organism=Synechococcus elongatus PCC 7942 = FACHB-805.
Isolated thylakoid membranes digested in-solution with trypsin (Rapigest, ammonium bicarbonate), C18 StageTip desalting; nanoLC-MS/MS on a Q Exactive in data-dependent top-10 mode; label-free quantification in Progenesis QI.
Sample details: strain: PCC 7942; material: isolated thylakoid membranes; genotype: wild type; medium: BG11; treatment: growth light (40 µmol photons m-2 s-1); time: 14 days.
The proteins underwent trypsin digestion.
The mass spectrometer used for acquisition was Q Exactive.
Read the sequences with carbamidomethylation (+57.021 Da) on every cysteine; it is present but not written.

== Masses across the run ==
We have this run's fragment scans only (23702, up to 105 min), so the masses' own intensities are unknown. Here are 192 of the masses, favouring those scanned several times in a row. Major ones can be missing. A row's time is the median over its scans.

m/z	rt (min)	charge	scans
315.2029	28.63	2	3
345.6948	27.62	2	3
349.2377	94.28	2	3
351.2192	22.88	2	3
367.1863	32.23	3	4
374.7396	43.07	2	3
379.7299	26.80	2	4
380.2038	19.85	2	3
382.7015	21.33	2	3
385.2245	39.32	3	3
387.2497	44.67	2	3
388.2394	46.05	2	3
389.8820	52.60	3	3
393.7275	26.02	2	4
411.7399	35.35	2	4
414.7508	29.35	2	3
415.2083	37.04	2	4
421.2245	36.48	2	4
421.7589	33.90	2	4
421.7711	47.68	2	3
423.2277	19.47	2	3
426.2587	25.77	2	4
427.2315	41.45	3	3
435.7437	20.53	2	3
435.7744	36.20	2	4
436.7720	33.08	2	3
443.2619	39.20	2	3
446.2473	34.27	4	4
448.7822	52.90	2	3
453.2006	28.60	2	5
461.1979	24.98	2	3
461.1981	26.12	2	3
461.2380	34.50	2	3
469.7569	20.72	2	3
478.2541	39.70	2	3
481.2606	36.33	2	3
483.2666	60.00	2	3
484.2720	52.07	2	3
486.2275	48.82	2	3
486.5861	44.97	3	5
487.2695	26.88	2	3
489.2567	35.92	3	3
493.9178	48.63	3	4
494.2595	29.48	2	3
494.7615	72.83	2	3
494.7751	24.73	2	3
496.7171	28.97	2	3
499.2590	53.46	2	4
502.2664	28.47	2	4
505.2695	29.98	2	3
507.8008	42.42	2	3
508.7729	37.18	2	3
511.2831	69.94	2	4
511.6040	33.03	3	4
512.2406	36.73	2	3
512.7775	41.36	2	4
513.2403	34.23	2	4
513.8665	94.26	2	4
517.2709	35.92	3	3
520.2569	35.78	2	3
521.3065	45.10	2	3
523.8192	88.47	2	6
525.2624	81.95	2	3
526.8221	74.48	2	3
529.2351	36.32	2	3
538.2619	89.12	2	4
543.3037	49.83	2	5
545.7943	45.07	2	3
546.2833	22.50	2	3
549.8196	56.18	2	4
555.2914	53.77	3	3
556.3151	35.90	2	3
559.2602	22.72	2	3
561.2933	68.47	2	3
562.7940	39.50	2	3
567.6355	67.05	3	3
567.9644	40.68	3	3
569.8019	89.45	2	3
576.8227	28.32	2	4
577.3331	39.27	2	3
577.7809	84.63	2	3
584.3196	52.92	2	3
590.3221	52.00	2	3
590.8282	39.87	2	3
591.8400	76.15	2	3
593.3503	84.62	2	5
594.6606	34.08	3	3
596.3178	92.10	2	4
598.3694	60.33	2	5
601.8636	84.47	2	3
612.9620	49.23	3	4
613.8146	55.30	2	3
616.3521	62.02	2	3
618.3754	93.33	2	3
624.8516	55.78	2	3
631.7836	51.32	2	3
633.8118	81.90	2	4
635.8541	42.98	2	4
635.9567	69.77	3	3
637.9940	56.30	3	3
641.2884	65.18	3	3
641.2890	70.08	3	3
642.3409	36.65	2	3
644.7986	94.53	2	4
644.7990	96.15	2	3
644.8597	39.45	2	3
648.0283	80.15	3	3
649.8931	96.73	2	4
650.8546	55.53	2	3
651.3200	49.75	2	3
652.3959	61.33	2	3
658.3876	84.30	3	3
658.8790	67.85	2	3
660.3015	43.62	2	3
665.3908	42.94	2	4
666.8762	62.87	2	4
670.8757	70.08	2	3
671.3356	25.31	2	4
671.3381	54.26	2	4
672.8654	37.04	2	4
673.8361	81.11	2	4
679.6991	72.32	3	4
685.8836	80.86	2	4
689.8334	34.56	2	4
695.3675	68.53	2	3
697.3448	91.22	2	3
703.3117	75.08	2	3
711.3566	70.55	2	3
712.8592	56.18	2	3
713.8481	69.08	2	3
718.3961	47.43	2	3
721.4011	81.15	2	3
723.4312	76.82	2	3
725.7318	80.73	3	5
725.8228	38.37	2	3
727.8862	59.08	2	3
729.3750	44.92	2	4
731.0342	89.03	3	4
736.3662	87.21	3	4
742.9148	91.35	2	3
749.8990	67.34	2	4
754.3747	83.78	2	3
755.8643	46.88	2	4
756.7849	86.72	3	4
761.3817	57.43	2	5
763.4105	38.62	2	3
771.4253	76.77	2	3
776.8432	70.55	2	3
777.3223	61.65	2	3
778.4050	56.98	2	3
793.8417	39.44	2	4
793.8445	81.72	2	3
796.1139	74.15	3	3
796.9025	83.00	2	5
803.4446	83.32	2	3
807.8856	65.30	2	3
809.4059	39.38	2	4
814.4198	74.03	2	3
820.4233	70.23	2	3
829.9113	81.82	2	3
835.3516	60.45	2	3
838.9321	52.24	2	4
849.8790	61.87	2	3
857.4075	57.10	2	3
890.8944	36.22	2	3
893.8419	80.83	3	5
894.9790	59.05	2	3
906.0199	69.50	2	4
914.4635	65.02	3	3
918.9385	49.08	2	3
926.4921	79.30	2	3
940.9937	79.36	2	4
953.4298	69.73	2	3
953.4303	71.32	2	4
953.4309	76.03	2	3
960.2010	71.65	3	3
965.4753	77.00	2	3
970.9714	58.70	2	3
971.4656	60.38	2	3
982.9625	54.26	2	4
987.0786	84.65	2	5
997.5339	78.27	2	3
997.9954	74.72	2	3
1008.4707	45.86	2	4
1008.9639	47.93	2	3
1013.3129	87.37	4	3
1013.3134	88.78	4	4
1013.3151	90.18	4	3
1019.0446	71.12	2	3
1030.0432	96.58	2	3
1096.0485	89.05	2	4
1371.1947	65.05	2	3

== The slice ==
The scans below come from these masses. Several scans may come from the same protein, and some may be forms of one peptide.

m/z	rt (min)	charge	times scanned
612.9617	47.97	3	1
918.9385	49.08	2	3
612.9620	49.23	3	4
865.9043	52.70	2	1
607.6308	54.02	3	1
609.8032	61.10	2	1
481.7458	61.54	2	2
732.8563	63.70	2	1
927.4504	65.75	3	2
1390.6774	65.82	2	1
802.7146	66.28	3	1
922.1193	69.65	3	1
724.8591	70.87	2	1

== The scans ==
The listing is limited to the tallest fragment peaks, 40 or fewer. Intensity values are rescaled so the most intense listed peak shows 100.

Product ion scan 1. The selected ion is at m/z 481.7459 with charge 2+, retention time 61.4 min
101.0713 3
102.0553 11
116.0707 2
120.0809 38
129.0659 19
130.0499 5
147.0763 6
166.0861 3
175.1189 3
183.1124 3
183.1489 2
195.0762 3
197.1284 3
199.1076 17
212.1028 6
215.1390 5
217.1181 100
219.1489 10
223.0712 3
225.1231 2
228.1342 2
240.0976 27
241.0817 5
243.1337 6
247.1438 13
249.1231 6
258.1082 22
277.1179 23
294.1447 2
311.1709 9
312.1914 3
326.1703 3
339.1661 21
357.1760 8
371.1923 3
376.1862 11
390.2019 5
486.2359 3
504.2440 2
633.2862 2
Assigned peaks: 217.1181 -> y2, 258.1082 -> b2, 357.1760 -> b3, 504.2440 -> b4, 633.2862 -> b5, 199.1076 -> y2-H2O, 312.1914 -> y3-H2O, 240.0976 -> b2-H2O, 241.0817 -> b2-NH3, 339.1661 -> b3-H2O, 486.2359 -> b4-H2O, 102.0553 -> a1, 215.1390 -> internal EL-CO, 219.1489 -> internal VF-CO, 225.1231 -> internal EL-H2O, 228.1342 -> internal QV, 243.1337 -> internal EL, 247.1438 -> internal VF, 249.1231 -> internal FE-CO, 277.1179 -> internal FE, 376.1862 -> internal VFE, 390.2019 -> internal FEL, 101.0713 -> immonium Q, 120.0809 -> immonium F
Ranked matches:
1. EQVFELPT	0.99

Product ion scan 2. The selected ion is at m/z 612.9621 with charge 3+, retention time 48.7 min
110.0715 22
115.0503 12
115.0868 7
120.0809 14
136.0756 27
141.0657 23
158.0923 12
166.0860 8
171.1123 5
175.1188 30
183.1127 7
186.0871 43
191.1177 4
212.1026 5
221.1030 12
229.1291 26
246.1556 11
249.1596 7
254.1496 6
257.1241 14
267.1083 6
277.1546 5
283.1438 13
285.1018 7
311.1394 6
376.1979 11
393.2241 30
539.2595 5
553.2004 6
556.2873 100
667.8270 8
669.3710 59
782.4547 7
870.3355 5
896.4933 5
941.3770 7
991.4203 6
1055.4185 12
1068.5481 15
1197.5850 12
Assigned peaks: 175.1188 -> y1, 246.1556 -> y2, 393.2241 -> y3, 556.2873 -> y4, 669.3710 -> y5, 782.4547 -> y6, 896.4933 -> y7, 1068.5481 -> y9, 1197.5850 -> y10, 667.8270 -> y11^2+, 115.0503 -> b2, 186.0871 -> b3, 257.1241 -> b4, 941.3770 -> b10, 1055.4185 -> b11, 229.1291 -> y2-NH3, 376.1979 -> y3-NH3, 539.2595 -> y4-NH3, 991.4203 -> b11-CH4SO, 158.0923 -> a3, 171.1123 -> internal AV, 249.1596 -> internal LY-CO, 267.1083 -> internal HE, 277.1546 -> internal LY, 283.1438 -> internal YF-CO, 285.1018 -> internal M[Oxidation]H, 311.1394 -> internal YF, 110.0715 -> immonium H, 120.0809 -> immonium F, 136.0756 -> immonium Y
Ranked matches:
1. GGAAVM[Oxidation]HEGDNLLYFAR	0.99

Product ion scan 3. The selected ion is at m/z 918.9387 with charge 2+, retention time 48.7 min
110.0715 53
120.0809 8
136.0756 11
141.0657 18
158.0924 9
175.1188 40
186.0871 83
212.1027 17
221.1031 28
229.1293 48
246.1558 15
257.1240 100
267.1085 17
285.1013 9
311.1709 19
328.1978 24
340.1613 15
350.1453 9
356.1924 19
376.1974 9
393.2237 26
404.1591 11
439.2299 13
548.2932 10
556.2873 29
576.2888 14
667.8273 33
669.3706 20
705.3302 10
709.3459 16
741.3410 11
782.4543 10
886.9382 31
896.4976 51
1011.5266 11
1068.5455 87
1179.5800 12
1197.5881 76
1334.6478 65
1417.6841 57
Same neutral mass as scan 2, at another charge and at about the same time. The peaks in common include scan 2's y3, y4, y5, y6, y7, y9, y10 and y11^2+.
Assigned peaks: 175.1188 -> y1, 246.1558 -> y2, 393.2237 -> y3, 556.2873 -> y4, 669.3706 -> y5, 782.4543 -> y6, 896.4976 -> y7, 1011.5266 -> y8, 1068.5455 -> y9, 1197.5881 -> y10, 1334.6478 -> y11, 667.8273 -> y11^2+, 741.3410 -> y12^2+, 186.0871 -> b3, 257.1240 -> b4, 356.1924 -> b5, 229.1293 -> y2-NH3, 376.1974 -> y3-NH3, 1179.5800 -> y10-H2O, 1417.6841 -> y12-CH4SO, 709.3459 -> y12-CH4SO^2+, 439.2299 -> b6-CH4SO, 576.2888 -> b7-CH4SO, 705.3302 -> b8-CH4SO, 158.0924 -> a3, 328.1978 -> a5, 886.9382 -> parent-CH4SO^2+, 267.1085 -> internal HE, 285.1013 -> internal M[Oxidation]H, 110.0715 -> immonium H, 120.0809 -> immonium F, 136.0756 -> immonium Y
Ranked matches:
1. GGAAVM[Oxidation]HEGDNLLYFAR	0.99

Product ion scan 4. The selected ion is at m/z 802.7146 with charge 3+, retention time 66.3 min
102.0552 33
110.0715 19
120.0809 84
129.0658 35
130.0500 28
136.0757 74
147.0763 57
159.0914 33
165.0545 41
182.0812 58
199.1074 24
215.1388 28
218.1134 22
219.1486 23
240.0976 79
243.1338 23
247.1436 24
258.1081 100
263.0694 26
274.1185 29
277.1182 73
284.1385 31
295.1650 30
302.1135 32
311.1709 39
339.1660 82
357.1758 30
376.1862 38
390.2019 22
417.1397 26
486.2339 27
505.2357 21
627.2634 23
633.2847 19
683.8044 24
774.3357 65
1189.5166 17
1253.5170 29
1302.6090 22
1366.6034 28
Compared with scan 1, the neutral mass is about 1443.64 Da heavier. The peaks in common include scan 1's b2, b3 and b5.
Assigned peaks: 182.0812 -> y1, 295.1650 -> y2, 258.1081 -> b2, 357.1758 -> b3, 633.2847 -> b5, 1189.5166 -> y10-NH3, 240.0976 -> b2-H2O, 339.1660 -> b3-H2O, 486.2339 -> b4-H2O, 102.0552 -> a1, 129.0658 -> internal GA, 199.1074 -> internal PT, 215.1388 -> internal EL-CO, 219.1486 -> internal VF-CO, 243.1338 -> internal EL, 247.1436 -> internal VF, 277.1182 -> internal FE, 376.1862 -> internal VFE, 390.2019 -> internal FEL, 110.0715 -> immonium H, 120.0809 -> immonium F, 136.0757 -> immonium Y
Ranked matches:
1. EQVFELPTGGAAVM[Oxidation]HEGDNLLY	0.60
2. something unlisted	0.40

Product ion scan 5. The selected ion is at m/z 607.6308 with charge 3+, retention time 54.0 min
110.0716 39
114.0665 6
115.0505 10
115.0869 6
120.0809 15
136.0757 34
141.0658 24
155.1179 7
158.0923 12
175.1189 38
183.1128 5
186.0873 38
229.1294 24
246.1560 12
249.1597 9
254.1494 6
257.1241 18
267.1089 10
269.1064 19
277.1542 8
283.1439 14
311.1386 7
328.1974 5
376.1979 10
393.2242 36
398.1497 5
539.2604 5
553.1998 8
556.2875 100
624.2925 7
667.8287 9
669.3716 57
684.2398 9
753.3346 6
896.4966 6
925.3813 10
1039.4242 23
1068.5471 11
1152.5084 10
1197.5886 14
Relative to scan 3, this peptide measures about 15.99 Da lighter. Shared peaks include scan 3's y2, y3, y4, y5, y7, y9, y10 and y11^2+.
Assigned peaks: 175.1189 -> y1, 246.1560 -> y2, 393.2242 -> y3, 556.2875 -> y4, 669.3716 -> y5, 896.4966 -> y7, 1068.5471 -> y9, 1197.5886 -> y10, 667.8287 -> y11^2+, 115.0505 -> b2, 186.0873 -> b3, 257.1241 -> b4, 624.2925 -> b7, 753.3346 -> b8, 925.3813 -> b10, 1039.4242 -> b11, 1152.5084 -> b12, 229.1294 -> y2-NH3, 376.1979 -> y3-NH3, 539.2604 -> y4-NH3, 158.0923 -> a3, 249.1597 -> internal LY-CO, 267.1089 -> internal HE, 269.1064 -> internal MH, 277.1542 -> internal LY, 283.1439 -> internal YF-CO, 311.1386 -> internal YF, 398.1497 -> internal MHE, 110.0716 -> immonium H, 120.0809 -> immonium F, 136.0757 -> immonium Y
Ranked matches:
1. GGAAVMHEGDNLLYFAR	0.99

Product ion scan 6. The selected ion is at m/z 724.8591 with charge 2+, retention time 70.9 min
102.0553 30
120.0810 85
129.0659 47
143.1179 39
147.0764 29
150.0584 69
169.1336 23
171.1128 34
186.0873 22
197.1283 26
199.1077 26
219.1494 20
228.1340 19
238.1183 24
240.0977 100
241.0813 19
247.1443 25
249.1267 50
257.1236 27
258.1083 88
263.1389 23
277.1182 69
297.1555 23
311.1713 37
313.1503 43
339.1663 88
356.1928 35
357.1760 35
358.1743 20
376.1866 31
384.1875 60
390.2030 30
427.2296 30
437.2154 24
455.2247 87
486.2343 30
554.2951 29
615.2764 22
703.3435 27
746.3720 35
Compared with scan 1, the neutral mass is about 486.23 Da heavier. Recurring here: that scan's b2 and b3. Shifted by that mass: scan 1's y2 to 703.3435 (y8 here).
Assigned peaks: 150.0584 -> y1, 249.1267 -> y2, 703.3435 -> y8, 258.1083 -> b2, 357.1760 -> b3, 746.3720 -> b6, 240.0977 -> b2-H2O, 241.0813 -> b2-NH3, 339.1663 -> b3-H2O, 486.2343 -> b4-H2O, 615.2764 -> b5-H2O, 102.0553 -> a1, 129.0659 -> internal GA, 143.1179 -> internal AV-CO, 171.1128 -> internal AV, 186.0873 -> internal GGA, 199.1077 -> internal PT, 219.1494 -> internal VF-CO, 228.1340 -> internal QV, 247.1443 -> internal VF, 257.1236 -> internal GGAA, 277.1182 -> internal FE, 313.1503 -> internal PTGG, 358.1743 -> internal VFE-H2O, 376.1866 -> internal VFE, 384.1875 -> internal PTGGA, 390.2030 -> internal FEL, 455.2247 -> internal PTGGAA, 120.0810 -> immonium F
Ranked matches:
1. EQVFELPTGGAAVM	0.90

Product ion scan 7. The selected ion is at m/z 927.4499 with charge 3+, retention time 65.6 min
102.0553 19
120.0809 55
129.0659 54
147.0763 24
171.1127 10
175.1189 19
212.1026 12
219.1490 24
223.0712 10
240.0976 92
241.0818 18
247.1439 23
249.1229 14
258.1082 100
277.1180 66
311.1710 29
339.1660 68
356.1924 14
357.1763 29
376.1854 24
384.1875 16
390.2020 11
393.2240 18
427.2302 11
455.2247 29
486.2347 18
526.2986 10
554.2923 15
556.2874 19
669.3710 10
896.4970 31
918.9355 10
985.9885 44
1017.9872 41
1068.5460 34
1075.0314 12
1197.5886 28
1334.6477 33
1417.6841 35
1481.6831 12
Relative to scan 2, the neutral mass is about 943.46 Da heavier. Recurring here: that scan's y1, y3, y4, y5, y7, y9 and y10.
Assigned peaks: 175.1189 -> y1, 393.2240 -> y3, 556.2874 -> y4, 669.3710 -> y5, 896.4970 -> y7, 1068.5460 -> y9, 1197.5886 -> y10, 1334.6477 -> y11, 1481.6831 -> y12, 918.9355 -> y17^2+, 1017.9872 -> y19^2+, 258.1082 -> b2, 357.1763 -> b3, 1417.6841 -> y12-CH4SO, 985.9885 -> y19-CH4SO^2+, 240.0976 -> b2-H2O, 241.0818 -> b2-NH3, 339.1660 -> b3-H2O, 486.2347 -> b4-H2O, 102.0553 -> a1, 129.0659 -> internal GA, 171.1127 -> internal AV, 219.1490 -> internal VF-CO, 247.1439 -> internal VF, 249.1229 -> internal FE-CO, 277.1180 -> internal FE, 376.1854 -> internal VFE, 384.1875 -> internal PTGGA, 390.2020 -> internal FEL, 455.2247 -> internal PTGGAA, 120.0809 -> immonium F
Ranked matches:
1. EQVFELPTGGAAVM[Oxidation]HEGDNLLYFAR	0.99

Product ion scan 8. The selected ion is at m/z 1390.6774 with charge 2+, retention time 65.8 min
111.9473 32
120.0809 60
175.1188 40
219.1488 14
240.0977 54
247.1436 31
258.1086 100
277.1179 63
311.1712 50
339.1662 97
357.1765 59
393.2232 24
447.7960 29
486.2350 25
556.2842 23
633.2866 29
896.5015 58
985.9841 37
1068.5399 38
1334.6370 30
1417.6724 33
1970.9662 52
The same neutral mass as scan 7, in a different charge state and at about the same time. Shared peaks include scan 7's b2, b3, y1, y3, y4, y7, y9 and y11.
Assigned peaks: 175.1188 -> y1, 393.2232 -> y3, 556.2842 -> y4, 896.5015 -> y7, 1068.5399 -> y9, 1334.6370 -> y11, 258.1086 -> b2, 357.1765 -> b3, 633.2866 -> b5, 1970.9662 -> y19-CH4SO, 240.0977 -> b2-H2O, 339.1662 -> b3-H2O, 486.2350 -> b4-H2O, 219.1488 -> internal VF-CO, 247.1436 -> internal VF, 277.1179 -> internal FE, 120.0809 -> immonium F
Ranked matches:
1. EQVFELPTGGAAVM[Oxidation]HEGDNLLYFAR	0.90

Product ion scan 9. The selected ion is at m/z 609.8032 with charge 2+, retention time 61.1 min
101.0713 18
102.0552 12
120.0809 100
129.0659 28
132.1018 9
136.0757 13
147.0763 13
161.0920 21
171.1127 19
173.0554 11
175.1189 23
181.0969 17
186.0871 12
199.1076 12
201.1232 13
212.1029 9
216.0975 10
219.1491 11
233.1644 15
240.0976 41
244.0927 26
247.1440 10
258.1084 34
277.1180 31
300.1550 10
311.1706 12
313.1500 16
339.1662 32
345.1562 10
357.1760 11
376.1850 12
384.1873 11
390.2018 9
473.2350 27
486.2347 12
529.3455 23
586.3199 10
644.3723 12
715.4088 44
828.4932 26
Against scan 6, the neutral mass is about 230.11 Da lighter. Recurring here: that scan's b2 and b3. Moved by the same mass: scan 6's y8 to 473.2350 (y6 here).
Assigned peaks: 161.0920 -> y2, 376.1850 -> y5, 473.2350 -> y6, 586.3199 -> y7, 258.1084 -> b2, 357.1760 -> b3, 240.0976 -> b2-H2O, 339.1662 -> b3-H2O, 486.2347 -> b4-H2O, 102.0552 -> a1, 186.0871 -> internal GGA, 216.0975 -> internal TGG, 313.1500 -> internal PTGG, 384.1873 -> internal PTGGA, 390.2018 -> internal FEL, 101.0713 -> immonium Q, 120.0809 -> immonium F
Ranked matches:
1. EQVFELPTGGAA	0.99

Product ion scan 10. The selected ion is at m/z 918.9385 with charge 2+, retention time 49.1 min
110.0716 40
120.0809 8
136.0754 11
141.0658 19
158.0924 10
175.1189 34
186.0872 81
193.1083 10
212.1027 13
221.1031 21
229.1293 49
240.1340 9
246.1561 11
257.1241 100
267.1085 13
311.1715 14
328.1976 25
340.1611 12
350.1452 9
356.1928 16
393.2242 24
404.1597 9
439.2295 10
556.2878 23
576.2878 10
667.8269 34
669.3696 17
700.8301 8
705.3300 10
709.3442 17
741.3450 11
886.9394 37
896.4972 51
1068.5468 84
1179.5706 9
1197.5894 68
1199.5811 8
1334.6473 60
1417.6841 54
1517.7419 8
Same precursor as scan 3 and at about the same time. Recurring here: scan 3's y4, y5, y7, y9, y10, y11, y11^2+ and y12^2+.
Assigned peaks: 175.1189 -> y1, 246.1561 -> y2, 393.2242 -> y3, 556.2878 -> y4, 669.3696 -> y5, 896.4972 -> y7, 1068.5468 -> y9, 1197.5894 -> y10, 1334.6473 -> y11, 667.8269 -> y11^2+, 741.3450 -> y12^2+, 186.0872 -> b3, 257.1241 -> b4, 356.1928 -> b5, 229.1293 -> y2-NH3, 1179.5706 -> y10-H2O, 1417.6841 -> y12-CH4SO, 709.3442 -> y12-CH4SO^2+, 439.2295 -> b6-CH4SO, 576.2878 -> b7-CH4SO, 705.3300 -> b8-CH4SO, 158.0924 -> a3, 328.1976 -> a5, 886.9394 -> parent-CH4SO^2+, 267.1085 -> internal HE, 110.0716 -> immonium H, 120.0809 -> immonium F, 136.0754 -> immonium Y
Ranked matches:
1. GGAAVM[Oxidation]HEGDNLLYFAR	0.99

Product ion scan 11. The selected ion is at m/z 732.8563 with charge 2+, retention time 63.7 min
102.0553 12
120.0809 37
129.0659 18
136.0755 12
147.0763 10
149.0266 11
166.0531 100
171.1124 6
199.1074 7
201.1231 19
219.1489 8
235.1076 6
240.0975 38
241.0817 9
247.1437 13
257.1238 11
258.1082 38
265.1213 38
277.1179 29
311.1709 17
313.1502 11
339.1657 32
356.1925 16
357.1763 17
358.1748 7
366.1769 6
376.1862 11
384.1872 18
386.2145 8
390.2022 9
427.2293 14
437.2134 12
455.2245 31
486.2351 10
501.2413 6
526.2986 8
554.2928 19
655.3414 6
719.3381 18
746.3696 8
Relative to scan 6, this peptide measures about 15.99 Da heavier. Recurring here: scan 6's b2, b3 and b6. Moved by the same mass: that scan's y1 to 166.0531, y2 to 265.1213, y8 to 719.3381.
Assigned peaks: 166.0531 -> y1, 265.1213 -> y2, 719.3381 -> y8, 258.1082 -> b2, 357.1763 -> b3, 746.3696 -> b6, 201.1231 -> y2-CH4SO, 655.3414 -> y8-CH4SO, 240.0975 -> b2-H2O, 241.0817 -> b2-NH3, 339.1657 -> b3-H2O, 486.2351 -> b4-H2O, 102.0553 -> a1, 129.0659 -> internal GA, 171.1124 -> internal AV, 199.1074 -> internal PT, 219.1489 -> internal VF-CO, 247.1437 -> internal VF, 257.1238 -> internal GGAA, 277.1179 -> internal FE, 313.1502 -> internal PTGG, 358.1748 -> internal VFE-H2O, 376.1862 -> internal VFE, 384.1872 -> internal PTGGA, 390.2022 -> internal FEL, 455.2245 -> internal PTGGAA, 120.0809 -> immonium F
Ranked matches:
1. EQVFELPTGGAAVM[Oxidation]	0.90

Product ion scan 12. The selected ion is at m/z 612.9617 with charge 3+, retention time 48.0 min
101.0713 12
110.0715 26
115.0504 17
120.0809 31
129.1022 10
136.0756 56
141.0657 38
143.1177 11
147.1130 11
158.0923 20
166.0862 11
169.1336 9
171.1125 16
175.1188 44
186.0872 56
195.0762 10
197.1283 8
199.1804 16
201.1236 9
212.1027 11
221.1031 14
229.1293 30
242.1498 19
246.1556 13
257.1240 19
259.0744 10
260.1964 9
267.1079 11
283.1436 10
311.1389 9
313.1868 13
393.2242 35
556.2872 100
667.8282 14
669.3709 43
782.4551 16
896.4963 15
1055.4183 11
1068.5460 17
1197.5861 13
The same neutral mass as scan 3, in a different charge state. Recurring here: scan 3's y3, y4, y5, y6, y7, y9, y10 and y11^2+.
Assigned peaks: 175.1188 -> y1, 246.1556 -> y2, 393.2242 -> y3, 556.2872 -> y4, 669.3709 -> y5, 782.4551 -> y6, 896.4963 -> y7, 1068.5460 -> y9, 1197.5861 -> y10, 667.8282 -> y11^2+, 115.0504 -> b2, 186.0872 -> b3, 257.1240 -> b4, 1055.4183 -> b11, 229.1293 -> y2-NH3, 158.0923 -> a3, 143.1177 -> internal AV-CO, 171.1125 -> internal AV, 242.1498 -> internal AAV, 267.1079 -> internal HE, 283.1436 -> internal YF-CO, 311.1389 -> internal YF, 110.0715 -> immonium H, 120.0809 -> immonium F, 136.0756 -> immonium Y
Ranked matches:
1. GGAAVM[Oxidation]HEGDNLLYFAR	0.99

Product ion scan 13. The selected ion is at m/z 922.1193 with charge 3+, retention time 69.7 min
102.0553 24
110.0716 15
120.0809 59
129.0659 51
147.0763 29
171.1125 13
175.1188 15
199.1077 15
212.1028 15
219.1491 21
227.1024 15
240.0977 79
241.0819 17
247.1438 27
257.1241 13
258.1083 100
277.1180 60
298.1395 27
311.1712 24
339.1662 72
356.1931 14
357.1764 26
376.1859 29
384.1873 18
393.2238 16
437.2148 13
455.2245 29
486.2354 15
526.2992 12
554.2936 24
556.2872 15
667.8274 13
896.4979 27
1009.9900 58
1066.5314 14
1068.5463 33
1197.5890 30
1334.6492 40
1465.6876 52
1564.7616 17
Against scan 7, this peptide measures about 15.99 Da lighter. Recurring here: scan 7's b3, y1, y3, y4, y7, y9, y10 and y11. Shifted by that mass, divided by the ion's charge: scan 7's y12 to 1465.6876, y19^2+ to 1009.9900.
Assigned peaks: 175.1188 -> y1, 393.2238 -> y3, 556.2872 -> y4, 896.4979 -> y7, 1068.5463 -> y9, 1197.5890 -> y10, 1334.6492 -> y11, 667.8274 -> y11^2+, 1465.6876 -> y12, 1564.7616 -> y13, 1009.9900 -> y19^2+, 1066.5314 -> y20^2+, 258.1083 -> b2, 357.1764 -> b3, 240.0977 -> b2-H2O, 241.0819 -> b2-NH3, 339.1662 -> b3-H2O, 486.2354 -> b4-H2O, 102.0553 -> a1, 129.0659 -> internal GA, 171.1125 -> internal AV, 199.1077 -> internal PT, 219.1491 -> internal VF-CO, 247.1438 -> internal VF, 257.1241 -> internal GGAA, 277.1180 -> internal FE, 376.1859 -> internal VFE, 384.1873 -> internal PTGGA, 455.2245 -> internal PTGGAA, 110.0716 -> immonium H, 120.0809 -> immonium F
Ranked matches:
1. EQVFELPTGGAAVMHEGDNLLYFAR	0.99

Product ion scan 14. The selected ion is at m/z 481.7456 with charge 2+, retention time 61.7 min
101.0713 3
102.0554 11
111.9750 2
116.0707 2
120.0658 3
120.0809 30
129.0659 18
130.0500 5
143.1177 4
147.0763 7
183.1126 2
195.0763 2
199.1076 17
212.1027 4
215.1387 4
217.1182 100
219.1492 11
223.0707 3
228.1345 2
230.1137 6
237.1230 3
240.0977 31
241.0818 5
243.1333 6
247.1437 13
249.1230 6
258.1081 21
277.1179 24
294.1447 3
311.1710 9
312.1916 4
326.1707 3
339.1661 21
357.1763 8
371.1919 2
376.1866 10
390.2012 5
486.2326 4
The same precursor as scan 1 and at about the same time. The peaks in common include that scan's b2, b3 and y2.
Assigned peaks: 120.0658 -> y1, 217.1182 -> y2, 258.1081 -> b2, 357.1763 -> b3, 199.1076 -> y2-H2O, 312.1916 -> y3-H2O, 240.0977 -> b2-H2O, 241.0818 -> b2-NH3, 339.1661 -> b3-H2O, 486.2326 -> b4-H2O, 102.0554 -> a1, 230.1137 -> a2, 215.1387 -> internal EL-CO, 219.1492 -> internal VF-CO, 228.1345 -> internal QV, 243.1333 -> internal EL, 247.1437 -> internal VF, 249.1230 -> internal FE-CO, 277.1179 -> internal FE, 376.1866 -> internal VFE, 390.2012 -> internal FEL, 101.0713 -> immonium Q, 120.0809 -> immonium F
Ranked matches:
1. EQVFELPT	0.95

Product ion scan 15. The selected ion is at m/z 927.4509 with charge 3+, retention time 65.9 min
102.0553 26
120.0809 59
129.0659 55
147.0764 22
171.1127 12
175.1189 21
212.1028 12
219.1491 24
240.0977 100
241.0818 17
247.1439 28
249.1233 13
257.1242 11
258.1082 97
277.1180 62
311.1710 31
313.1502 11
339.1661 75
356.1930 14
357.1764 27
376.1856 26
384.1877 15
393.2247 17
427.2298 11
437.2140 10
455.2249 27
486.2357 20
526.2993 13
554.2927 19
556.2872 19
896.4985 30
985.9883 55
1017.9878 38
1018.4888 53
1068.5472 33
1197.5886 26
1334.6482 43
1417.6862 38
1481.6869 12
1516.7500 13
The same precursor as scan 7 and at about the same time. The peaks in common include scan 7's y3, y4, y7, y9, y10, y11, y12 and y19^2+.
Assigned peaks: 175.1189 -> y1, 393.2247 -> y3, 556.2872 -> y4, 896.4985 -> y7, 1068.5472 -> y9, 1197.5886 -> y10, 1334.6482 -> y11, 1481.6869 -> y12, 1017.9878 -> y19^2+, 258.1082 -> b2, 357.1764 -> b3, 1417.6862 -> y12-CH4SO, 1516.7500 -> y13-CH4SO, 985.9883 -> y19-CH4SO^2+, 240.0977 -> b2-H2O, 241.0818 -> b2-NH3, 339.1661 -> b3-H2O, 486.2357 -> b4-H2O, 102.0553 -> a1, 129.0659 -> internal GA, 171.1127 -> internal AV, 219.1491 -> internal VF-CO, 247.1439 -> internal VF, 249.1233 -> internal FE-CO, 257.1242 -> internal GGAA, 277.1180 -> internal FE, 313.1502 -> internal PTGG, 376.1856 -> internal VFE, 384.1877 -> internal PTGGA, 455.2249 -> internal PTGGAA, 120.0809 -> immonium F, 1018.4888 -> y19^2+ isotope
Ranked matches:
1. EQVFELPTGGAAVM[Oxidation]HEGDNLLYFAR	0.90

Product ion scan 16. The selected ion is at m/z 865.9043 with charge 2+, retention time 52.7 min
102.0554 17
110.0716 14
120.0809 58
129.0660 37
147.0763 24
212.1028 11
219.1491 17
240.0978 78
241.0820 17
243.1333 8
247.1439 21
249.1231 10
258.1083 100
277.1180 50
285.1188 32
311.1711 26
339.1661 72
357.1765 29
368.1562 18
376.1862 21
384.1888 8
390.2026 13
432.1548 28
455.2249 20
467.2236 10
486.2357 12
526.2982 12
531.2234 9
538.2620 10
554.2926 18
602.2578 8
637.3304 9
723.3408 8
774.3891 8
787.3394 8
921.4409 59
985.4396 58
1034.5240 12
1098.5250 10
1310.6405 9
Relative to scan 11, the neutral mass is about 266.10 Da heavier. Recurring here: scan 11's b2 and b3. Shifted by that mass: that scan's y1 to 432.1548 (y3 here), y2 to 531.2234 (y4 here), y8 to 985.4396 (y10 here).
Assigned peaks: 285.1188 -> y2, 432.1548 -> y3, 531.2234 -> y4, 602.2578 -> y5, 787.3394 -> y8, 985.4396 -> y10, 1098.5250 -> y11, 258.1083 -> b2, 357.1765 -> b3, 368.1562 -> y3-CH4SO, 467.2236 -> y4-CH4SO, 538.2620 -> y5-CH4SO, 723.3408 -> y8-CH4SO, 921.4409 -> y10-CH4SO, 1034.5240 -> y11-CH4SO, 1310.6405 -> y13-CH4SO, 240.0978 -> b2-H2O, 241.0820 -> b2-NH3, 339.1661 -> b3-H2O, 486.2357 -> b4-H2O, 102.0554 -> a1, 129.0660 -> internal GA, 219.1491 -> internal VF-CO, 243.1333 -> internal EL, 247.1439 -> internal VF, 249.1231 -> internal FE-CO, 277.1180 -> internal FE, 376.1862 -> internal VFE, 384.1888 -> internal PTGGA, 390.2026 -> internal FEL, 455.2249 -> internal PTGGAA, 110.0716 -> immonium H, 120.0809 -> immonium F
Ranked matches:
1. EQVFELPTGGAAVM[Oxidation]HE	0.99

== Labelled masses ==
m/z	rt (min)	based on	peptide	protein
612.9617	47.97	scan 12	GGAAVM[Oxidation]HEGDNLLYFAR	psaD
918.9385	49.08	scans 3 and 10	GGAAVM[Oxidation]HEGDNLLYFAR	psaD
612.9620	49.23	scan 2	GGAAVM[Oxidation]HEGDNLLYFAR	psaD
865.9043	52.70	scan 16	EQVFELPTGGAAVM[Oxidation]HE	psaD
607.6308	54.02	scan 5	GGAAVMHEGDNLLYFAR	psaD
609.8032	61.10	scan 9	EQVFELPTGGAA	psaD
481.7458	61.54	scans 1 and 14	EQVFELPT	psaD
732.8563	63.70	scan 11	EQVFELPTGGAAVM[Oxidation]	psaD
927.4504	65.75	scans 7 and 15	EQVFELPTGGAAVM[Oxidation]HEGDNLLYFAR	psaD
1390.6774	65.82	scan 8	EQVFELPTGGAAVM[Oxidation]HEGDNLLYFAR	psaD
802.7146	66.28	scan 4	EQVFELPTGGAAVM[Oxidation]HEGDNLLY (uncertain)	psaD, if the peptide is right
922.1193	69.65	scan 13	EQVFELPTGGAAVMHEGDNLLYFAR	psaD
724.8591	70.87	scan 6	EQVFELPTGGAAVM	psaD

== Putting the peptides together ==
- Scans 1, 2, 3, 5, 6, 7, 8, 9, 10, 11, 12, 13, 14, 15 and 16: 6 peptides of Photosystem I reaction center subunit II (psaD, P23076). These scans cover residues 38-62 of its 142 residues. Scan 4 may belong here too.